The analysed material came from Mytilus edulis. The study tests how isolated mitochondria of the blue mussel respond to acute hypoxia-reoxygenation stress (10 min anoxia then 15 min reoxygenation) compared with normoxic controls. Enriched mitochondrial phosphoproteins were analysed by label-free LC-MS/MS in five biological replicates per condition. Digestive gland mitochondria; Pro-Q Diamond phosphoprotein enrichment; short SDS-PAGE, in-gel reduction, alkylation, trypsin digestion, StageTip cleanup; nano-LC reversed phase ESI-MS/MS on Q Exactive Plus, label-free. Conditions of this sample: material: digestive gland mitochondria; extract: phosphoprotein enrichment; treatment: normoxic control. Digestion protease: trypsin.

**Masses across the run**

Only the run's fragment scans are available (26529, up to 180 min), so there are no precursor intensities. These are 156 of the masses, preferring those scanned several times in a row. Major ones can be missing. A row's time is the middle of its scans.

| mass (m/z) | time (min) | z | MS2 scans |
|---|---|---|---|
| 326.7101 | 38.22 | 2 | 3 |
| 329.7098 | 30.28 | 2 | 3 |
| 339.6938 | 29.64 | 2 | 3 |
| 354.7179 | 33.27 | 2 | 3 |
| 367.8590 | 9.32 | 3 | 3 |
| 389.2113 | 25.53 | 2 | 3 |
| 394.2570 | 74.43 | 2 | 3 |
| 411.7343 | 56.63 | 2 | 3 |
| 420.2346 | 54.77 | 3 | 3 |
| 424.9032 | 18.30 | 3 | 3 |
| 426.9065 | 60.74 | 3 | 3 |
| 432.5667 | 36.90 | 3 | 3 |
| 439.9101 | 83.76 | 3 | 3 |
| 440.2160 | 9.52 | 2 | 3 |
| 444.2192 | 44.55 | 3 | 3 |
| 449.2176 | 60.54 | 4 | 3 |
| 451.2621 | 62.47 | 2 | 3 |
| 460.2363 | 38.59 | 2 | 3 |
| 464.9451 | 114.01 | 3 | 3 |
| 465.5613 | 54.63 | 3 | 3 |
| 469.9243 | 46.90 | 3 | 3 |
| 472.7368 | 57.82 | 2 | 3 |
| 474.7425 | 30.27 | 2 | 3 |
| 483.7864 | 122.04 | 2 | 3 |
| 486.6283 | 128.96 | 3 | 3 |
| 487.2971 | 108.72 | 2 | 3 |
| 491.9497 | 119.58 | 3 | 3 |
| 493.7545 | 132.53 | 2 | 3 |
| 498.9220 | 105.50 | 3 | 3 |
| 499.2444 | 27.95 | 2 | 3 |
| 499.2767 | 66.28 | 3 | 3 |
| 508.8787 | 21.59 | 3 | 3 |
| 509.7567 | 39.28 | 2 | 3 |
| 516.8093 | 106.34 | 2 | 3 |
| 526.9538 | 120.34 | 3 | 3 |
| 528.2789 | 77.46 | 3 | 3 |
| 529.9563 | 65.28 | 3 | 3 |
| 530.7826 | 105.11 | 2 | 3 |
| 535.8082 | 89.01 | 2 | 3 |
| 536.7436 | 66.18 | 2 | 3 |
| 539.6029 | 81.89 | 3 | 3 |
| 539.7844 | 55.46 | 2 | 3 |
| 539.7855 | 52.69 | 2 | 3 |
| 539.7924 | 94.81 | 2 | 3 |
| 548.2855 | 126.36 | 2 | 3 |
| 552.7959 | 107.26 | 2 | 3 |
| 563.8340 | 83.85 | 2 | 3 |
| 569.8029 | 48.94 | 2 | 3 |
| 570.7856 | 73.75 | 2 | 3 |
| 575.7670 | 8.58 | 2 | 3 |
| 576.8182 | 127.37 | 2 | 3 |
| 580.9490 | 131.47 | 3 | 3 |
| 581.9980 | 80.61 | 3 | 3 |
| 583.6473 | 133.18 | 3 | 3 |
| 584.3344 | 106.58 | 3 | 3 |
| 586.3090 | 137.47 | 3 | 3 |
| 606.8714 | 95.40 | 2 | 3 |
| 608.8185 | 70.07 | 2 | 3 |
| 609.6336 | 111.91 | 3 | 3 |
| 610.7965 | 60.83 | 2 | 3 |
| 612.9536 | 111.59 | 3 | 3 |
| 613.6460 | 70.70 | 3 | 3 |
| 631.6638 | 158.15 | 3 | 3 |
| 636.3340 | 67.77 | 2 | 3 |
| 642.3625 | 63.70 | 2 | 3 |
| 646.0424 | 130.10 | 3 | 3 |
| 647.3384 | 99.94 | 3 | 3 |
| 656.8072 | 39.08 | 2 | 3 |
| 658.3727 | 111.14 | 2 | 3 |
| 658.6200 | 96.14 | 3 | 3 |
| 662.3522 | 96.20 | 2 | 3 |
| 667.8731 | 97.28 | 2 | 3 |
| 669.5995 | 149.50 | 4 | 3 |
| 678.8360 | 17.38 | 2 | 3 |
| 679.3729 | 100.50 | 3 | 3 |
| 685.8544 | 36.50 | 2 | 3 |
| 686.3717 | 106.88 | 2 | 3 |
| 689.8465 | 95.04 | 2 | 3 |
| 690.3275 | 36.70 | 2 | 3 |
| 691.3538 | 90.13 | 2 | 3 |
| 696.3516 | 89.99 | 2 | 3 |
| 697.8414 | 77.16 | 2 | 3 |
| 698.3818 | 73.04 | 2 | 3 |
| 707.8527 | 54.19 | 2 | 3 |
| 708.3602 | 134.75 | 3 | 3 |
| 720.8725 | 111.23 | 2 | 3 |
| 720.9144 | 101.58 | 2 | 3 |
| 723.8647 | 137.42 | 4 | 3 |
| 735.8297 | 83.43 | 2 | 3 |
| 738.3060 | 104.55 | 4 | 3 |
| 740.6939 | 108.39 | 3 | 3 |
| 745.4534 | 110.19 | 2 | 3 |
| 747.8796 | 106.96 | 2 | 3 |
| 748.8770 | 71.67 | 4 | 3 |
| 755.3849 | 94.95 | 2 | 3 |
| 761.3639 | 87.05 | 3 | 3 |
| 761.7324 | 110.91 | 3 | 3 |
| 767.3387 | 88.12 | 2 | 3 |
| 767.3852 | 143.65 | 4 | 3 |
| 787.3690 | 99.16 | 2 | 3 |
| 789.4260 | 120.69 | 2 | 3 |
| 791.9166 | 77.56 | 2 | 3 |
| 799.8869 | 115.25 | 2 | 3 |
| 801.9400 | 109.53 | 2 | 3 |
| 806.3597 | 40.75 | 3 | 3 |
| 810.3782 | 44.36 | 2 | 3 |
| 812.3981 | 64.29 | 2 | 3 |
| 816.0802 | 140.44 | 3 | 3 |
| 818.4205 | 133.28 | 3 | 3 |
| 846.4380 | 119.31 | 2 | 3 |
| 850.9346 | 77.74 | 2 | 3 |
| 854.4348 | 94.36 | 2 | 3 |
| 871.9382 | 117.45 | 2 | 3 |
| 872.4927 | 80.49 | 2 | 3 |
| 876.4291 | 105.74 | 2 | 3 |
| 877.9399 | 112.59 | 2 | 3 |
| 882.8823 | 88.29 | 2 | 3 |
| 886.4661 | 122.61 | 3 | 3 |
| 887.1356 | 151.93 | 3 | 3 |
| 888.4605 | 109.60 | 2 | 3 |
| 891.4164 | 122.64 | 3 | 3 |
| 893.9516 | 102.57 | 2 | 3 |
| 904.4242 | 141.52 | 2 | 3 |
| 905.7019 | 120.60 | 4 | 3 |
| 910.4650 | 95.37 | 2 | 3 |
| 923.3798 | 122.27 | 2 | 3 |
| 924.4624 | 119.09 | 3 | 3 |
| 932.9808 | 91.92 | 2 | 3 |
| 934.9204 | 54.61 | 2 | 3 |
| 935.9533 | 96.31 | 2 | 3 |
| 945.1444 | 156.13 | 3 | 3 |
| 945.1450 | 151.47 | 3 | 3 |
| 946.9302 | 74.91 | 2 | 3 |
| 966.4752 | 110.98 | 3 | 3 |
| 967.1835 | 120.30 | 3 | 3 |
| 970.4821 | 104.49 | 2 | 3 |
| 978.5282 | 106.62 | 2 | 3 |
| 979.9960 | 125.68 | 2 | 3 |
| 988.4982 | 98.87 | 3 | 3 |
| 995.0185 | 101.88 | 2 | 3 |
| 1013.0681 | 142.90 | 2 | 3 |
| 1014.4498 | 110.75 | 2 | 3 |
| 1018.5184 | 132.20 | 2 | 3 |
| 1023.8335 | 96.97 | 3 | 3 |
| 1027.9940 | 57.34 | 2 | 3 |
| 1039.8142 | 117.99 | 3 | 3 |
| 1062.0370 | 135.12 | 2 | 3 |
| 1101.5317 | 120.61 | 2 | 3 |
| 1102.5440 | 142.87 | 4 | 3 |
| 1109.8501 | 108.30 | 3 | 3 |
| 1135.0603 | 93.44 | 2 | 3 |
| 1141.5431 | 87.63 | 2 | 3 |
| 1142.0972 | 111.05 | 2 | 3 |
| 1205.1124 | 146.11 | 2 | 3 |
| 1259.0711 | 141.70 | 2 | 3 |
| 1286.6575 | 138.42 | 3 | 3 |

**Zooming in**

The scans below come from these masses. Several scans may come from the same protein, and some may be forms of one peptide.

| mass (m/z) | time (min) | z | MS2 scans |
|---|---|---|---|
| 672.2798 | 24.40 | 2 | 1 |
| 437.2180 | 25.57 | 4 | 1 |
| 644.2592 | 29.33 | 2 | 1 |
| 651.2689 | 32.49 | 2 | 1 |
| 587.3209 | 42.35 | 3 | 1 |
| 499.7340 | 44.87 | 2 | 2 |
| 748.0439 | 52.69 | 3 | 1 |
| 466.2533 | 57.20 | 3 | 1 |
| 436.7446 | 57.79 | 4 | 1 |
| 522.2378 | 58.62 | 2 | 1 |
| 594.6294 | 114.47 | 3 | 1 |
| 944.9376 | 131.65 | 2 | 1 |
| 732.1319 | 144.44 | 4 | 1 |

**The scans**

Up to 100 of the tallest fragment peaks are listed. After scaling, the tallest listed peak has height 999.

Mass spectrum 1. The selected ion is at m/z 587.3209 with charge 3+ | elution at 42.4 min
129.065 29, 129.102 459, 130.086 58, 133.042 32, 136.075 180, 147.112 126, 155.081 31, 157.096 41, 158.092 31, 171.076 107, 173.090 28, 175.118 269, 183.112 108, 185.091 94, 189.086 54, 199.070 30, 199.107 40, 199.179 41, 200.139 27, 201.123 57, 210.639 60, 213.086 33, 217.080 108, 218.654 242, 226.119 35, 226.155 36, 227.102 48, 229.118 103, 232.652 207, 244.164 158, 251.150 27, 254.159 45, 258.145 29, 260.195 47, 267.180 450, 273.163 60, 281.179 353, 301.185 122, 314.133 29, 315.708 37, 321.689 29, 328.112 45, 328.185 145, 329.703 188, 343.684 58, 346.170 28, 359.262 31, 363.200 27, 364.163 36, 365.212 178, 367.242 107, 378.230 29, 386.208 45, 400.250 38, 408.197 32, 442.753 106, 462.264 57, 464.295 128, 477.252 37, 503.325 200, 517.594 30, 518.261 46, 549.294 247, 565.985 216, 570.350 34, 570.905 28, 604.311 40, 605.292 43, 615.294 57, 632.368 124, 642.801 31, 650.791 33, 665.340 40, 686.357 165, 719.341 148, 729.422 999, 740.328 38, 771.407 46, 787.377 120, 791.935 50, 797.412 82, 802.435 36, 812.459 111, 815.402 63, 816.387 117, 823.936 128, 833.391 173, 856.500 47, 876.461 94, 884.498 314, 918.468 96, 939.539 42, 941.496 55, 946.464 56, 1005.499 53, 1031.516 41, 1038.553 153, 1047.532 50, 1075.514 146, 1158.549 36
Peak annotations: 158.09 -> y(1)-NH3+; 175.12 -> y(1)+; 200.14 -> y(3)-NH3++; 232.65 -> b(4)++; 281.18 -> b(5)++; 314.13 -> PES internal; 329.70 -> b(6)++; 365.21 -> y(6)++; 367.24 -> b(3)+; 378.23 -> b(7)++; 442.75 -> b(8)++; 464.30 -> b(4)+; 503.33 -> y(4)+; 518.26 -> PPPPE internal; 565.99 -> prec-CH4SO+++; 632.37 -> y(5)+; 729.42 -> y(6)+; 791.94 -> y(14)-CH4SO++; 812.46 -> y(7)-CH4SO+; 823.94 -> y(14)++; 856.50 -> a(8)+; 876.46 -> y(7)+; 884.50 -> b(8)+; 941.50 -> y(8)-CH4SO+; 1005.50 -> y(8)+; 1031.52 -> b(9)+; 1038.55 -> y(9)-CH4SO+
Best match: LPRPPPPEM[Oxidation]PESLKR
Est. probability: 99%

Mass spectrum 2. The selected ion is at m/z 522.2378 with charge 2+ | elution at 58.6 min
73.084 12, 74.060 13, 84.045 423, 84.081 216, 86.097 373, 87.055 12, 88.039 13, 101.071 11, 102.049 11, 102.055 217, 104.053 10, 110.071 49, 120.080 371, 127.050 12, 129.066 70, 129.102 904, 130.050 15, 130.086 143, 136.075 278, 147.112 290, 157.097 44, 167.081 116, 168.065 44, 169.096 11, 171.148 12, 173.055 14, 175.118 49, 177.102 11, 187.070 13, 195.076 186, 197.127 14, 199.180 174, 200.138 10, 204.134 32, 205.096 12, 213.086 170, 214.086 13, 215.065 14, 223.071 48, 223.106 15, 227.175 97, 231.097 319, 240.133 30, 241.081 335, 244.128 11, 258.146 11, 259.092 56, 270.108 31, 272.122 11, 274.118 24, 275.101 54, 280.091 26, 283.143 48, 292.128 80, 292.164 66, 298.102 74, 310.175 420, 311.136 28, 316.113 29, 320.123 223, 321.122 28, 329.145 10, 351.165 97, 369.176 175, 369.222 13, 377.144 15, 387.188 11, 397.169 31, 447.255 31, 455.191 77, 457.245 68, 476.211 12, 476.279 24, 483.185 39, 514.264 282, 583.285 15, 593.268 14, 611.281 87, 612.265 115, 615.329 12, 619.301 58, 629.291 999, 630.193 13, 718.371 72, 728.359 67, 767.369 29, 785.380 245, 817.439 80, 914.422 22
Peak annotations: 84.05 -> imm. E-H2O; 84.08 -> imm. K-NH3; 102.06 -> a(1)+; 120.08 -> imm. F; 129.10 -> y(1)-H2O+; 130.09 -> y(1)-NH3+; 136.08 -> imm. Y; 147.11 -> y(1)+; 157.10 -> GV internal; 173.06 -> N[Deamidated]G internal; 177.10 -> GF-CO internal; 187.07 -> EG internal; 205.10 -> GF internal; 231.10 -> a(2)+; 241.08 -> b(2)-H2O+; 259.09 -> b(2)+; 272.12 -> GVN[Deamidated] internal; 283.14 -> FY-CO internal; 292.16 -> y(2)-H2O+; 298.10 -> b(3)-H2O+; 310.18 -> y(2)+; 311.14 -> FY internal; 316.11 -> b(3)+; 320.12 -> N[Deamidated]GF internal; 329.15 -> GVN[Deamidated]G internal; 397.17 -> b(4)-H2O+; 457.25 -> y(3)+; 483.19 -> N[Deamidated]GFY internal; 514.26 -> y(4)+; 612.27 -> y(5)-NH3+; 629.29 -> y(5)+; 728.36 -> y(6)+; 785.38 -> y(7)+; 914.42 -> y(8)+
Best match: EEGVN[Deamidated]GFYK
Est. probability: 99%

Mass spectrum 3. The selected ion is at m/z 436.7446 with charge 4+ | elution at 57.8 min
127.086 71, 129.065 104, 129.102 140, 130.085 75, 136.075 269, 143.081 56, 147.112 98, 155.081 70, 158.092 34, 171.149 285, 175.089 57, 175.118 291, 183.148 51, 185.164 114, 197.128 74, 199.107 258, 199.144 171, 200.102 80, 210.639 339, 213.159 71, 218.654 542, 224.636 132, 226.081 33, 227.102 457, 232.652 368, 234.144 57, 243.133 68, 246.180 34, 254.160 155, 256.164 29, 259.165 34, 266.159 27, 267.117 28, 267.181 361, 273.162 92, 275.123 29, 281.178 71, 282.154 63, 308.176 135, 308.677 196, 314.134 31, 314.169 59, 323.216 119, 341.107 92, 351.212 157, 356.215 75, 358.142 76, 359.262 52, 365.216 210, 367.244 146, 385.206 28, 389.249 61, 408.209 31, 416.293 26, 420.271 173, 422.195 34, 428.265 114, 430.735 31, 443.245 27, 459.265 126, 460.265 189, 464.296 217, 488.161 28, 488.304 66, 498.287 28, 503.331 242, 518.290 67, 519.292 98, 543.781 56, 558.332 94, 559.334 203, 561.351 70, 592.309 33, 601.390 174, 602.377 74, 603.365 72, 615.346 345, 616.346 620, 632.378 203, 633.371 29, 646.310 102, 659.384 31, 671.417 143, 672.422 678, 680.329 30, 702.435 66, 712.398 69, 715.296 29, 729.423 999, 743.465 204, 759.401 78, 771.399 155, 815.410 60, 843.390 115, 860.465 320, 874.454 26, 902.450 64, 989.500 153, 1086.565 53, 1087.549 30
Relative to scan 1, this peptide measures about 15.99 Da lighter. Shared peaks include that scan's b(3)+, b(4)+, b(4)++, b(5)++, y(1)+, y(4)+, y(6)+ and y(6)++. Moved by the same mass: scan 1's y(7)+ to 860.47, y(8)+ to 989.50.
Peak annotations: 158.09 -> y(1)-NH3+; 175.12 -> y(1)+; 183.15 -> a(2)+; 232.65 -> b(4)++; 281.18 -> b(5)++; 308.18 -> y(5)-NH3++; 314.13 -> PES internal; 351.21 -> PRP internal; 358.14 -> PEM internal; 365.22 -> y(6)++; 367.24 -> b(3)+; 416.29 -> y(3)+; 430.74 -> y(7)++; 464.30 -> b(4)+; 503.33 -> y(4)+; 543.78 -> y(9)++; 561.35 -> b(5)+; 592.31 -> y(10)++; 615.35 -> y(5)-NH3+; 712.40 -> y(6)-NH3+; 729.42 -> y(6)+; 860.47 -> y(7)+; 989.50 -> y(8)+; 1086.57 -> y(9)+
Best match: LPRPPPPEMPESLKR
Est. probability: 99%

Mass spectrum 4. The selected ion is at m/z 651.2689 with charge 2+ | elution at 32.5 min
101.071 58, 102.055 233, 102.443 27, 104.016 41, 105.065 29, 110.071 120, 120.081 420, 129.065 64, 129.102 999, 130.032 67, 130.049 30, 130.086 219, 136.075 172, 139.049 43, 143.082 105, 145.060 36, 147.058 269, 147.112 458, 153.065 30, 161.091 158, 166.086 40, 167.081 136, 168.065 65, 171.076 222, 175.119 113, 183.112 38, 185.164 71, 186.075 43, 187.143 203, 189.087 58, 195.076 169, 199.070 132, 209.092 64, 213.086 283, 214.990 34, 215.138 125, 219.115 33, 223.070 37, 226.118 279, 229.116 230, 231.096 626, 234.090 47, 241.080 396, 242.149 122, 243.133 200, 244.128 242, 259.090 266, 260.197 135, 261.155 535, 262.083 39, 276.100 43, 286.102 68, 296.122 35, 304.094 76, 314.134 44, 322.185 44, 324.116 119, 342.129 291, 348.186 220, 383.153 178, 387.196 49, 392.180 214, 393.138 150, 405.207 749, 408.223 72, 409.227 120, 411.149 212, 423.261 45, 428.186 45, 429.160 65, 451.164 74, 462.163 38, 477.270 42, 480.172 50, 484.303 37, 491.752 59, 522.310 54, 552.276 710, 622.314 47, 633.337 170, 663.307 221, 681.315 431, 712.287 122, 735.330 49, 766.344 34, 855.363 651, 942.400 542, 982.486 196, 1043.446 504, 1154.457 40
Peak annotations: 102.06 -> a(1)+; 120.08 -> imm. F; 129.10 -> y(1)-H2O+; 130.09 -> y(1)-NH3+; 145.06 -> GS internal; 147.11 -> y(1)+; 161.09 -> TS-CO internal; 171.08 -> TS-H2O internal; 189.09 -> TS internal; 231.10 -> a(2)+; 234.09 -> SC[Propionamide]-CO internal; 241.08 -> b(2)-H2O+; 244.13 -> y(2)-NH3+; 259.09 -> b(2)+; 261.16 -> y(2)+; 262.08 -> SC[Propionamide] internal; 276.10 -> C[Propionamide]E-CO internal; 304.09 -> C[Propionamide]E internal; 342.13 -> b(3)-H2O+; 348.19 -> y(3)+; 387.20 -> y(4)-H2O+; 405.21 -> y(4)+; 428.19 -> y(7)++; 429.16 -> b(4)-H2O+; 451.16 -> C[Propionamide]EF internal; 552.28 -> y(5)+; 663.31 -> y(6)-H2O+; 681.32 -> y(6)+; 855.36 -> y(7)+; 942.40 -> y(8)+; 1043.45 -> y(9)+
Best match: EETSC[Propionamide]EFGSNK
Est. probability: 90%

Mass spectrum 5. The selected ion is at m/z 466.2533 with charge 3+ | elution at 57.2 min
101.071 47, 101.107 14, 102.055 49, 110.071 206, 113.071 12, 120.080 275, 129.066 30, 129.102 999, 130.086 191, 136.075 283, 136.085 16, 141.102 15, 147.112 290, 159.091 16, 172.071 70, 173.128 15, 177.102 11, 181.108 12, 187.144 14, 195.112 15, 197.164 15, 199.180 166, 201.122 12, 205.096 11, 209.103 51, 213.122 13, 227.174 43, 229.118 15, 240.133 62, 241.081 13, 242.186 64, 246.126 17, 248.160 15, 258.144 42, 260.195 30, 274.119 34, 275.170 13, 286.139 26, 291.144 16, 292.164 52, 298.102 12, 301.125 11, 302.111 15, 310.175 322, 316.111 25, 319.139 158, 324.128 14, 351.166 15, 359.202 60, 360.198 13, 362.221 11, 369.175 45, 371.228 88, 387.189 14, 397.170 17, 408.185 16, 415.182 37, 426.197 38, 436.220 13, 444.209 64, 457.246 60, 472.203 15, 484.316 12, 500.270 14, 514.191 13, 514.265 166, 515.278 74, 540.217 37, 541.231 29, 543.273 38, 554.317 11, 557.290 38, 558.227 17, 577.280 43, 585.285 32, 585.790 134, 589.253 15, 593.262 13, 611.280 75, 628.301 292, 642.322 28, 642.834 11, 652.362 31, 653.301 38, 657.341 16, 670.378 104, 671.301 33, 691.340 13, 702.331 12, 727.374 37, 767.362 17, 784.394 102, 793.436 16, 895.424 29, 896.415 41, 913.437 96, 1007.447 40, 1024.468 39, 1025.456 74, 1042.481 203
Against scan 2, the neutral mass is about 353.28 Da heavier. Recurring here: that scan's y(1)+, y(2)+, y(3)+ and y(4)+.
Peak annotations: 101.11 -> imm. K; 102.06 -> imm. E; 120.08 -> imm. F; 129.10 -> y(1)-H2O+; 130.09 -> y(1)-NH3+; 136.08 -> imm. Y; 147.11 -> y(1)+; 172.07 -> NG internal; 177.10 -> GF-CO internal; 199.18 -> a(2)+; 205.10 -> GF internal; 227.17 -> b(2)+; 240.13 -> KE-H2O internal; 242.19 -> LK internal; 258.14 -> KE internal; 286.14 -> EGV internal; 292.16 -> y(2)-H2O+; 298.10 -> EEG-H2O internal; 310.18 -> y(2)+; 316.11 -> EEG internal; 319.14 -> NGF internal; 369.18 -> KEE-H2O internal; 371.23 -> LKE internal; 387.19 -> KEE internal; 415.18 -> EEGV internal; 444.21 -> KEEG internal; 457.25 -> y(3)+; 484.32 -> b(4)+; 500.27 -> LKEE internal; 514.27 -> y(4)+; 577.28 -> y(10)-NH3++; 585.79 -> y(10)++; 611.28 -> y(5)-NH3+; 628.30 -> y(5)+; 652.36 -> b(6)-H2O+; 670.38 -> b(6)+; 727.37 -> y(6)+; 767.36 -> y(7)-NH3+; 784.39 -> y(7)+; 895.42 -> y(8)-H2O+; 896.42 -> y(8)-NH3+; 913.44 -> y(8)+; 1024.47 -> y(9)-H2O+; 1025.46 -> y(9)-NH3+; 1042.48 -> y(9)+
Best match: ILKEEGVNGFYK
Est. probability: 99%

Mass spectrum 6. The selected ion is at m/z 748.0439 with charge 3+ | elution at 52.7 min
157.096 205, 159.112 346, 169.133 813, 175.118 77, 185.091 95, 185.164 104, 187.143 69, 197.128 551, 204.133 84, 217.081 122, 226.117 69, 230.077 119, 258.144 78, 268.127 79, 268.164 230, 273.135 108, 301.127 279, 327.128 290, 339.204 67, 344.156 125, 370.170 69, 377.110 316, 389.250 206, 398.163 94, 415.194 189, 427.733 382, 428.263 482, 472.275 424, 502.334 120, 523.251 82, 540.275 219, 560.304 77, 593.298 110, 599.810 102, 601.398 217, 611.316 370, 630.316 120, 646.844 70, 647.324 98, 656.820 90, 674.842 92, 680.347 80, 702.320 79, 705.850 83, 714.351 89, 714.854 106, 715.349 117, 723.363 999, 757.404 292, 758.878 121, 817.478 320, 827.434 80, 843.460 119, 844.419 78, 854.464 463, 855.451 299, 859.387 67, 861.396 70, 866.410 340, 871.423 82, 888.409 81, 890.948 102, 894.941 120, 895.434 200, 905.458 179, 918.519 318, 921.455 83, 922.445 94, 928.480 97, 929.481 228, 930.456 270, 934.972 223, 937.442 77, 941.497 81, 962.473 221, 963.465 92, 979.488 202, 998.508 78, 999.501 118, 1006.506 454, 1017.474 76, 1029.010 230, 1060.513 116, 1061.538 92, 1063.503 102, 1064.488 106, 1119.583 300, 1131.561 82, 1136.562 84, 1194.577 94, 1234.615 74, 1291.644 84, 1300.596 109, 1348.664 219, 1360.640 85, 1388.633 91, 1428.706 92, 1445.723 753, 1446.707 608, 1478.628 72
Peak annotations: 159.11 -> a(2)+; 226.12 -> APG internal; 230.08 -> GGD internal; 268.16 -> PVA internal; 327.13 -> PGGD internal; 344.16 -> ATGN internal; 389.25 -> y(3)+; 502.33 -> y(4)+; 540.28 -> PVATGN internal; 560.30 -> y(10)++; 601.40 -> y(5)+; 674.84 -> y(13)++; 714.35 -> y(14)-H2O++; 714.85 -> y(14)-NH3++; 723.36 -> y(14)++; 758.88 -> y(15)++; 817.48 -> y(7)+; 844.42 -> y(17)++; 894.94 -> y(18)++; 918.52 -> y(8)+; 921.46 -> y(19)-H2O++; 930.46 -> y(19)++; 1119.58 -> y(10)+; 1234.62 -> y(11)+; 1291.64 -> y(12)+; 1348.66 -> y(13)+; 1428.71 -> y(14)-NH3+; 1445.72 -> y(14)+
Best match: SVPVATGNAPGGDNSTSEVLNKK
Est. probability: 90%

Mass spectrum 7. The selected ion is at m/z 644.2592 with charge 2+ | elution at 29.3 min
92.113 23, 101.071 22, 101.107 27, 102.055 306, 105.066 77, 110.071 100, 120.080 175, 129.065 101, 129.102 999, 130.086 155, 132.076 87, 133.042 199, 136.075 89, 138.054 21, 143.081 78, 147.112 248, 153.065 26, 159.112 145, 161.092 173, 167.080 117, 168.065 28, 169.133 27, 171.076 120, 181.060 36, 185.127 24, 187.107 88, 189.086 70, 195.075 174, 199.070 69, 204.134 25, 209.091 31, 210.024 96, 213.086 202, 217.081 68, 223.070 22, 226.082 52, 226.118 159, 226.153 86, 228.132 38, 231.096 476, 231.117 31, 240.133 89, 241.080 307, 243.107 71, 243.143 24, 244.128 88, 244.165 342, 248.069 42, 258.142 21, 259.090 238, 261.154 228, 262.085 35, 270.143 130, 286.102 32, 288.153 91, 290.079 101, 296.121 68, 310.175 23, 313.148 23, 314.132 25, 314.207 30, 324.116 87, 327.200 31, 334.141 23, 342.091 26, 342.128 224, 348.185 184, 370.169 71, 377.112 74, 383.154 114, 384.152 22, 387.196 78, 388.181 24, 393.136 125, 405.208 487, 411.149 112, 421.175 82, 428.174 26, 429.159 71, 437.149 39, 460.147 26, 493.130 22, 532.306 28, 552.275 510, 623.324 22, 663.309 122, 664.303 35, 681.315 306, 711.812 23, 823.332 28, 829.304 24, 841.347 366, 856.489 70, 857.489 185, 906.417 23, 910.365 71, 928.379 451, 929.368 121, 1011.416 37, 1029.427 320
Relative to scan 4, the neutral mass is about 14.02 Da lighter. Shared peaks include that scan's b(2)+, y(1)+, y(2)+, y(3)+, y(4)+, y(5)+ and y(6)+. Shifted by that mass, divided by the ion's charge: scan 4's y(7)+ to 841.35, y(7)++ to 421.18, y(8)+ to 928.38, y(9)+ to 1029.43.
Peak annotations: 101.11 -> imm. K; 102.06 -> a(1)+; 120.08 -> imm. F; 129.10 -> y(1)-H2O+; 130.09 -> y(1)-NH3+; 133.04 -> imm. C(cam); 147.11 -> y(1)+; 161.09 -> TS-CO internal; 171.08 -> TS-H2O internal; 189.09 -> TS internal; 231.10 -> a(2)+; 241.08 -> b(2)-H2O+; 243.14 -> y(2)-H2O+; 244.13 -> y(2)-NH3+; 248.07 -> SC[Carbamidomethyl] internal; 259.09 -> b(2)+; 261.15 -> y(2)+; 262.09 -> C[Carbamidomethyl]E-CO internal; 290.08 -> C[Carbamidomethyl]E internal; 342.13 -> b(3)-H2O+; 348.19 -> y(3)+; 377.11 -> SC[Carbamidomethyl]E internal; 387.20 -> y(4)-H2O+; 388.18 -> y(4)-NH3+; 405.21 -> y(4)+; 421.18 -> y(7)++; 429.16 -> b(4)-H2O+; 437.15 -> C[Carbamidomethyl]EF internal; 552.28 -> y(5)+; 663.31 -> y(6)-H2O+; 681.32 -> y(6)+; 823.33 -> y(7)-H2O+; 841.35 -> y(7)+; 910.37 -> y(8)-H2O+; 928.38 -> y(8)+; 1011.42 -> y(9)-H2O+; 1029.43 -> y(9)+
Best match: EETSC[Carbamidomethyl]EFGSNK
Est. probability: 99%

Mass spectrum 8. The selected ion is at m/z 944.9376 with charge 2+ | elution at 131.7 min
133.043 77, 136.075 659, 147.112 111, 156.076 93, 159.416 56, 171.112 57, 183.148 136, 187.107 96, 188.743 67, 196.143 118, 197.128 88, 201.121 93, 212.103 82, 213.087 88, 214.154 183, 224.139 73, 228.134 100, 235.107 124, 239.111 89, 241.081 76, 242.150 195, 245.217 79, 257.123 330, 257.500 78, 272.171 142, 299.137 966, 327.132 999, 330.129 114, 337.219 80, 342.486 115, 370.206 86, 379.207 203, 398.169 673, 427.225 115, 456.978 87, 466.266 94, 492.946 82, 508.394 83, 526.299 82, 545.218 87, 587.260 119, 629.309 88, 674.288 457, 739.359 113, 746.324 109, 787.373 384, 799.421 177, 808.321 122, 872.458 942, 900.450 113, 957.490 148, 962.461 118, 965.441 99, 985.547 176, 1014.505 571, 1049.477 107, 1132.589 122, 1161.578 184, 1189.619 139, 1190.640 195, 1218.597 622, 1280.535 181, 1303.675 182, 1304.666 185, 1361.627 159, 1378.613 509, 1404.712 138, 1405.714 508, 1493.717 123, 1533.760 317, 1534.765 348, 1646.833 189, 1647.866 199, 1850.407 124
Peak annotations: 133.04 -> imm. C(cam); 136.08 -> imm. Y; 156.08 -> y(1)+; 171.11 -> GL internal; 201.12 -> LS internal; 228.13 -> GGL internal; 235.11 -> YA internal; 239.11 -> y(2)-H2O+; 257.12 -> y(2)+; 299.14 -> a(2)+; 327.13 -> b(2)+; 370.21 -> y(3)+; 398.17 -> b(3)+; 427.23 -> y(4)+; 587.26 -> y(5)+; 674.29 -> y(6)+; 787.37 -> y(7)+; 900.45 -> y(8)+; 957.49 -> y(9)+; 1014.51 -> y(10)+; 1161.58 -> y(11)+; 1218.60 -> y(12)+; 1378.61 -> y(13)+
Best match: YYALC[Carbamidomethyl]GFGGLLSC[Carbamidomethyl]GITH
Est. probability: 99%

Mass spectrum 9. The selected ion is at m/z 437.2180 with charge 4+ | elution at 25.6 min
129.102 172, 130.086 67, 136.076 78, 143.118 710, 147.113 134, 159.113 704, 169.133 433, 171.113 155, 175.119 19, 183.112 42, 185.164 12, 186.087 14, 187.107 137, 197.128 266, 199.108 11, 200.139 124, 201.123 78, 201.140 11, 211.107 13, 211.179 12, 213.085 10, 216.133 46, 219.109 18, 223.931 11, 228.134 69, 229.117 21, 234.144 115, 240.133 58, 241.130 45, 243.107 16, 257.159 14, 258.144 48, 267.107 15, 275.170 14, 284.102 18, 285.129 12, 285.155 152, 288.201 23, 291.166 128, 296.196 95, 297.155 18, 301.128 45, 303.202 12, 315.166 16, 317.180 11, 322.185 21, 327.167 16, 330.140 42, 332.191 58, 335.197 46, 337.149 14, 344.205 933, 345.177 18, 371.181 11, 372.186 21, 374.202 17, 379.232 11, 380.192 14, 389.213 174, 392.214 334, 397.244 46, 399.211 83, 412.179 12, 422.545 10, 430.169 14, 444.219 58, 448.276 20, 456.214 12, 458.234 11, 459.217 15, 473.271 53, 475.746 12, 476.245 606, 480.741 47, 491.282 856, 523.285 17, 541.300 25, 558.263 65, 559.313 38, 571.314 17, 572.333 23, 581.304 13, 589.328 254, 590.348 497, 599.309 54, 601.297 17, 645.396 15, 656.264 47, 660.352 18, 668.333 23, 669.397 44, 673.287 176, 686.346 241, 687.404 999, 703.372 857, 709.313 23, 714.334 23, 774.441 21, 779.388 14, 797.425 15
Peak annotations: none
Best match: none found
Several fragments fit a peptide of similar m/z: SVPVVTGSK [z=2] - 147.11 -> y(1)+; 187.11 -> b(2)+; 234.14 -> y(2)+; 291.17 -> y(3)+; 392.21 -> y(4)+; 491.28 -> y(5)+; 590.35 -> y(6)+; 687.40 -> y(7)+

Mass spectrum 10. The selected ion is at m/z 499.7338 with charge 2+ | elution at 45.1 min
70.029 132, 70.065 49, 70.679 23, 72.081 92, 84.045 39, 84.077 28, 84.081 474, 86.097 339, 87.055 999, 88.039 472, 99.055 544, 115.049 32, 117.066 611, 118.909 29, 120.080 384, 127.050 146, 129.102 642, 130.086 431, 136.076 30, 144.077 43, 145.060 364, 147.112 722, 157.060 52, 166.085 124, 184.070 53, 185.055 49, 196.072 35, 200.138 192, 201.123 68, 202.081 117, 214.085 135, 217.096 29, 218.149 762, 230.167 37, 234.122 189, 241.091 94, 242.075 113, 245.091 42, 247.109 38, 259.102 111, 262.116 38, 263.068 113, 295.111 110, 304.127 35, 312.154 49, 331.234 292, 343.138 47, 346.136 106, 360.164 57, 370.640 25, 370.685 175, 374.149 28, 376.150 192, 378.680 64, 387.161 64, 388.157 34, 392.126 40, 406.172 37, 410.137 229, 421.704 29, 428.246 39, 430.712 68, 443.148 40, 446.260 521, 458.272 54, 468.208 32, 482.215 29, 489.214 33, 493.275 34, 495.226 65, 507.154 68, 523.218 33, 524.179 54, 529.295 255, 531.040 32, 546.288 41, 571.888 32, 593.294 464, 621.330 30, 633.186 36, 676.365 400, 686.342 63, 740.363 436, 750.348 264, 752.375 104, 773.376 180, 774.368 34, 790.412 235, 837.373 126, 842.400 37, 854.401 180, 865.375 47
Peak annotations: 84.08 -> imm. K-NH3; 86.10 -> imm. L/I; 87.06 -> imm. N; 88.04 -> imm. D; 117.07 -> a(2)+; 120.08 -> imm. F; 127.05 -> b(2)-H2O+; 129.10 -> y(1)-H2O+; 130.09 -> y(1)-NH3+; 145.06 -> b(2)+; 147.11 -> y(1)+; 184.07 -> SN-H2O internal; 200.14 -> y(2)-H2O+; 201.12 -> y(2)-NH3+; 202.08 -> SN internal; 218.15 -> y(2)+; 234.12 -> NF-CO internal; 241.09 -> b(3)-H2O+; 242.08 -> b(3)-NH3+; 259.10 -> b(3)+; 262.12 -> NF internal; 263.07 -> M[Oxidation]D internal; 295.11 -> FM[Oxidation] internal; 331.23 -> y(3)+; 370.69 -> y(6)++; 376.15 -> M[Oxidation]DI internal; 388.16 -> b(4)-H2O+; 406.17 -> b(4)+; 410.14 -> FM[Oxidation]D internal; 428.25 -> y(4)-H2O+; 446.26 -> y(4)+; 523.22 -> FM[Oxidation]DI internal; 524.18 -> NFM[Oxidation]D internal; 529.30 -> y(5)-CH4SO+; 593.29 -> y(5)+; 676.37 -> y(6)-CH4SO+; 740.36 -> y(6)+; 790.41 -> y(7)-CH4SO+; 837.37 -> y(7)-NH3+; 854.40 -> y(7)+
Best match: GSNFM[Oxidation]DIAK
Est. probability: 99%

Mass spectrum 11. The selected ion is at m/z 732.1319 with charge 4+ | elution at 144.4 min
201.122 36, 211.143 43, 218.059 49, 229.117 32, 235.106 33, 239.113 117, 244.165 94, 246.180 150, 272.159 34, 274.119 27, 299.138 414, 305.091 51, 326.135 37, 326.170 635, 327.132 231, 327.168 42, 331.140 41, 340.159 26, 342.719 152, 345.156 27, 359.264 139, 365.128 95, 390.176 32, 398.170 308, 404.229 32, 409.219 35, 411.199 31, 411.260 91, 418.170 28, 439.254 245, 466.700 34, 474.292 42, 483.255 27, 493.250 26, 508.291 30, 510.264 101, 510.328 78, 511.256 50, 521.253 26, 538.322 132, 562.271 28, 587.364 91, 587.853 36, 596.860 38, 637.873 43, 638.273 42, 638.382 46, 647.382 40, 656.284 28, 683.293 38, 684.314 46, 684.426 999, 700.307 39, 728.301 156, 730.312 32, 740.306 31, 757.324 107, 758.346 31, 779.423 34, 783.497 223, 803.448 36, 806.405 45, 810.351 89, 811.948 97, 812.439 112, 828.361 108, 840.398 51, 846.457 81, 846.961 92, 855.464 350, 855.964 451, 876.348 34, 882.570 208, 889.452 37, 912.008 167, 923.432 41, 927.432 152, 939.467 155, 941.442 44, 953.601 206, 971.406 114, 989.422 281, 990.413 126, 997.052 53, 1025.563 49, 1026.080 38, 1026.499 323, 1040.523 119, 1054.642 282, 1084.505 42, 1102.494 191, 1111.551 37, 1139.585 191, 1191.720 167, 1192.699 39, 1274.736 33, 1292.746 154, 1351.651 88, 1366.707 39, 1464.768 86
Peak annotations: 201.12 -> LS internal; 211.14 -> PL internal; 218.06 -> C[Carbamidomethyl]G internal; 229.12 -> LD internal; 235.11 -> YA internal; 239.11 -> TH internal; 246.18 -> y(2)+; 272.16 -> GIT internal; 274.12 -> LC[Carbamidomethyl] internal; 299.14 -> a(2)+; 305.09 -> SC[Carbamidomethyl]G internal; 326.17 -> PLD internal; 327.13 -> b(2)+; 331.14 -> LC[Carbamidomethyl]G internal; 340.16 -> THT internal; 342.72 -> y(6)++; 345.16 -> ALC[Carbamidomethyl] internal; 359.26 -> y(3)+; 365.13 -> C[Carbamidomethyl]GF internal; 398.17 -> b(3)+; 409.22 -> GITH internal; 411.20 -> THTA internal; 439.25 -> PLDL internal; 474.29 -> y(4)+; 483.26 -> a(4)+; 493.25 -> b(4)-H2O+; 511.26 -> b(4)+; 538.32 -> PLDLV internal; 587.36 -> y(11)-H2O++; 587.85 -> y(11)-NH3++; 637.87 -> y(12)-H2O++; 684.43 -> y(6)+; 700.31 -> a(6)+; 728.30 -> b(6)+; 783.50 -> y(7)+; 803.45 -> y(15)-NH3++; 811.95 -> y(15)++; 846.46 -> y(16)-H2O++; 846.96 -> y(16)-NH3++; 855.46 -> y(16)++; 855.96 -> y(16)++ 13C; 882.57 -> y(8)+; 912.01 -> y(17)++; 953.60 -> y(9)+; 971.41 -> b(9)-H2O+; 989.42 -> b(9)+; 997.05 -> y(19)++; 1025.56 -> y(20)++; 1054.64 -> y(10)+; 1084.51 -> b(10)-H2O+; 1102.49 -> b(10)+; 1191.72 -> y(11)+; 1274.74 -> y(12)-H2O+; 1292.75 -> y(12)+
Best match: YYALC[Carbamidomethyl]GFGGLLSC[Carbamidomethyl]GITHTAVVPLDLVK picked at isotope +1
Est. probability: 99%

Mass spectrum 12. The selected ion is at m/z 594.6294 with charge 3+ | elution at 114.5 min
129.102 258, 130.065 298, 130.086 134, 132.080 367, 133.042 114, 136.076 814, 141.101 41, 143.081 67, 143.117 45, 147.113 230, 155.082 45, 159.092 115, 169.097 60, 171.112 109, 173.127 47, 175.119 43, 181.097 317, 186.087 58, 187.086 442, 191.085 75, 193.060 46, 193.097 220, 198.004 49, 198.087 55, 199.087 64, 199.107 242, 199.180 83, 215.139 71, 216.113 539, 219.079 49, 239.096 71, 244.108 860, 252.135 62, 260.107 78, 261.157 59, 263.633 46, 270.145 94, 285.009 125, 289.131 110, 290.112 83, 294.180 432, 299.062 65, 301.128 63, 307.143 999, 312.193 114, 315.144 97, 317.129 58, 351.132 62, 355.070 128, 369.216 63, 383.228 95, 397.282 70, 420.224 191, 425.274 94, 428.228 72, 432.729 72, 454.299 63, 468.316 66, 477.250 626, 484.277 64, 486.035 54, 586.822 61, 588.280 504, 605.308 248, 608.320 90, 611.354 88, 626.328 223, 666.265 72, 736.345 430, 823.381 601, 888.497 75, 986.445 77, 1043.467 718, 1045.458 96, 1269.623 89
Peak annotations: 129.10 -> y(1)-H2O+; 130.09 -> y(1)-NH3+; 133.04 -> imm. C(cam); 136.08 -> imm. Y; 141.10 -> AP-CO internal; 143.12 -> IG-CO internal; 147.11 -> y(1)+; 159.09 -> imm. W; 169.10 -> AP internal; 171.11 -> IG internal; 181.10 -> PT-H2O internal; 186.09 -> QG internal; 191.09 -> SM-CO internal; 199.11 -> PT internal; 215.14 -> TL internal; 216.11 -> a(2)+; 219.08 -> SM internal; 244.11 -> b(2)+; 252.14 -> APT-H2O internal; 260.11 -> MQ internal; 270.15 -> APT internal; 289.13 -> y(2)-H2O+; 290.11 -> y(2)-NH3+; 294.18 -> PTL-H2O internal; 307.14 -> y(2)+; 312.19 -> PTL internal; 315.14 -> b(3)+; 317.13 -> MQG internal; 383.23 -> APTL internal; 420.22 -> y(3)+; 425.27 -> PTLI internal; 477.25 -> y(4)+; 588.28 -> y(5)-NH3+; 605.31 -> y(5)+; 608.32 -> b(6)-H2O+; 626.33 -> b(6)+; 736.35 -> y(6)+; 823.38 -> y(7)+; 986.45 -> y(8)+; 1043.47 -> y(9)+; 1269.62 -> y(11)+
Best match: GWAPTLIGYSMQGIC[Carbamidomethyl]K
Est. probability: 99%

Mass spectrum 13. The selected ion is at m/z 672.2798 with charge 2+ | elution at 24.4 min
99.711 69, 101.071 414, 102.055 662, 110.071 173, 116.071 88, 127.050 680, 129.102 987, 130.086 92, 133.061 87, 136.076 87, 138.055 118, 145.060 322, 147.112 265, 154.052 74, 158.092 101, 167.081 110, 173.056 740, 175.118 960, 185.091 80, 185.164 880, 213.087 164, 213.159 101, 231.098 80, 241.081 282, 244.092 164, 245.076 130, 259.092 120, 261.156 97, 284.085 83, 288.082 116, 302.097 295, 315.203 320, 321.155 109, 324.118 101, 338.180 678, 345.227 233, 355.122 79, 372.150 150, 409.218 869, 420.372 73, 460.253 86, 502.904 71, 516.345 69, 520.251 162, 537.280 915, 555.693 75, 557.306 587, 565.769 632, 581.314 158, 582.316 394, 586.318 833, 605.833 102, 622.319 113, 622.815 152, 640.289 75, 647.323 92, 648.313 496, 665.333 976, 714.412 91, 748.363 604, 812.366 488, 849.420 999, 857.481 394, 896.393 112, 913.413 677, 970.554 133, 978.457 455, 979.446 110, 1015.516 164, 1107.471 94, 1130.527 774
Peak annotations: 101.07 -> imm. Q; 102.06 -> imm. E; 136.08 -> imm. Y; 145.06 -> a(2)+; 158.09 -> y(1)-NH3+; 173.06 -> b(2)+; 175.12 -> y(1)+; 284.09 -> b(3)-H2O+; 302.10 -> b(3)+; 321.16 -> y(2)-NH3+; 338.18 -> y(2)+; 409.22 -> y(3)+; 520.25 -> y(4)-NH3+; 537.28 -> y(4)+; 648.31 -> y(5)-NH3+; 665.33 -> y(5)+; 812.37 -> y(6)+; 849.42 -> y(7)-CH4SO+; 896.39 -> y(7)-NH3+; 913.41 -> y(7)+; 978.46 -> y(8)-CH4SO+
Best match: GDEETM[Oxidation]QQAYR
Est. probability: 99%

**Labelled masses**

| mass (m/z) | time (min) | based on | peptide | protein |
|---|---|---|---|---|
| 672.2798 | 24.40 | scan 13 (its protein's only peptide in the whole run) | GDEETM[Oxidation]QQAYR | GlmS (A0A8S3SLR8) (rests on one peptide) |
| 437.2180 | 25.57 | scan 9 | unlabelled | - |
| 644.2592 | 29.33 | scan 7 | EETSC[Carbamidomethyl]EFGSNK | SLC25A3 (A0A8S3VLU2) |
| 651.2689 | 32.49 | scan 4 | EETSC[Propionamide]EFGSNK | SLC25A3 (A0A8S3VLU2) |
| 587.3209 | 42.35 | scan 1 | LPRPPPPEM[Oxidation]PESLKR | SLC25A3 (A0A8S3VLU2) |
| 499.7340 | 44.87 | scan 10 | GSNFM[Oxidation]DIAK | SLC25A3 (A0A8S3VLU2) |
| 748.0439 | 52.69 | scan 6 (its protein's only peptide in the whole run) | SVPVATGNAPGGDNSTSEVLNKK | non-specific serine/threonine protein kinase (A0A8S3TXY1) (rests on one peptide) |
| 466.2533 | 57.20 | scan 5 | ILKEEGVNGFYK | SLC25A3 (A0A8S3VLU2) |
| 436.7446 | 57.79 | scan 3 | LPRPPPPEMPESLKR | SLC25A3 (A0A8S3VLU2) |
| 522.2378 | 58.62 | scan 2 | EEGVN[Deamidated]GFYK | SLC25A3 (A0A8S3VLU2) |
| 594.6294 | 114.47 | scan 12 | GWAPTLIGYSMQGIC[Carbamidomethyl]K | SLC25A3 (A0A8S3VLU2) |
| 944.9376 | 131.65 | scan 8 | YYALC[Carbamidomethyl]GFGGLLSC[Carbamidomethyl]GITH | SLC25A3 (A0A8S3VLU2) |
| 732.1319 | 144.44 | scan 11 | YYALC[Carbamidomethyl]GFGGLLSC[Carbamidomethyl]GITHTAVVPLDLVK picked at isotope +1 | SLC25A3 (A0A8S3VLU2) |

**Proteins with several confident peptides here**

- Scans 1, 2, 3, 4, 5, 7, 8, 10, 11 and 12: 8 peptides of SLC25A3 (MEDL_67420, A0A8S3VLU2). These scans cover residues 97-134, 166-181, 251-262, 340-348 and 386-400 of its 404 residues.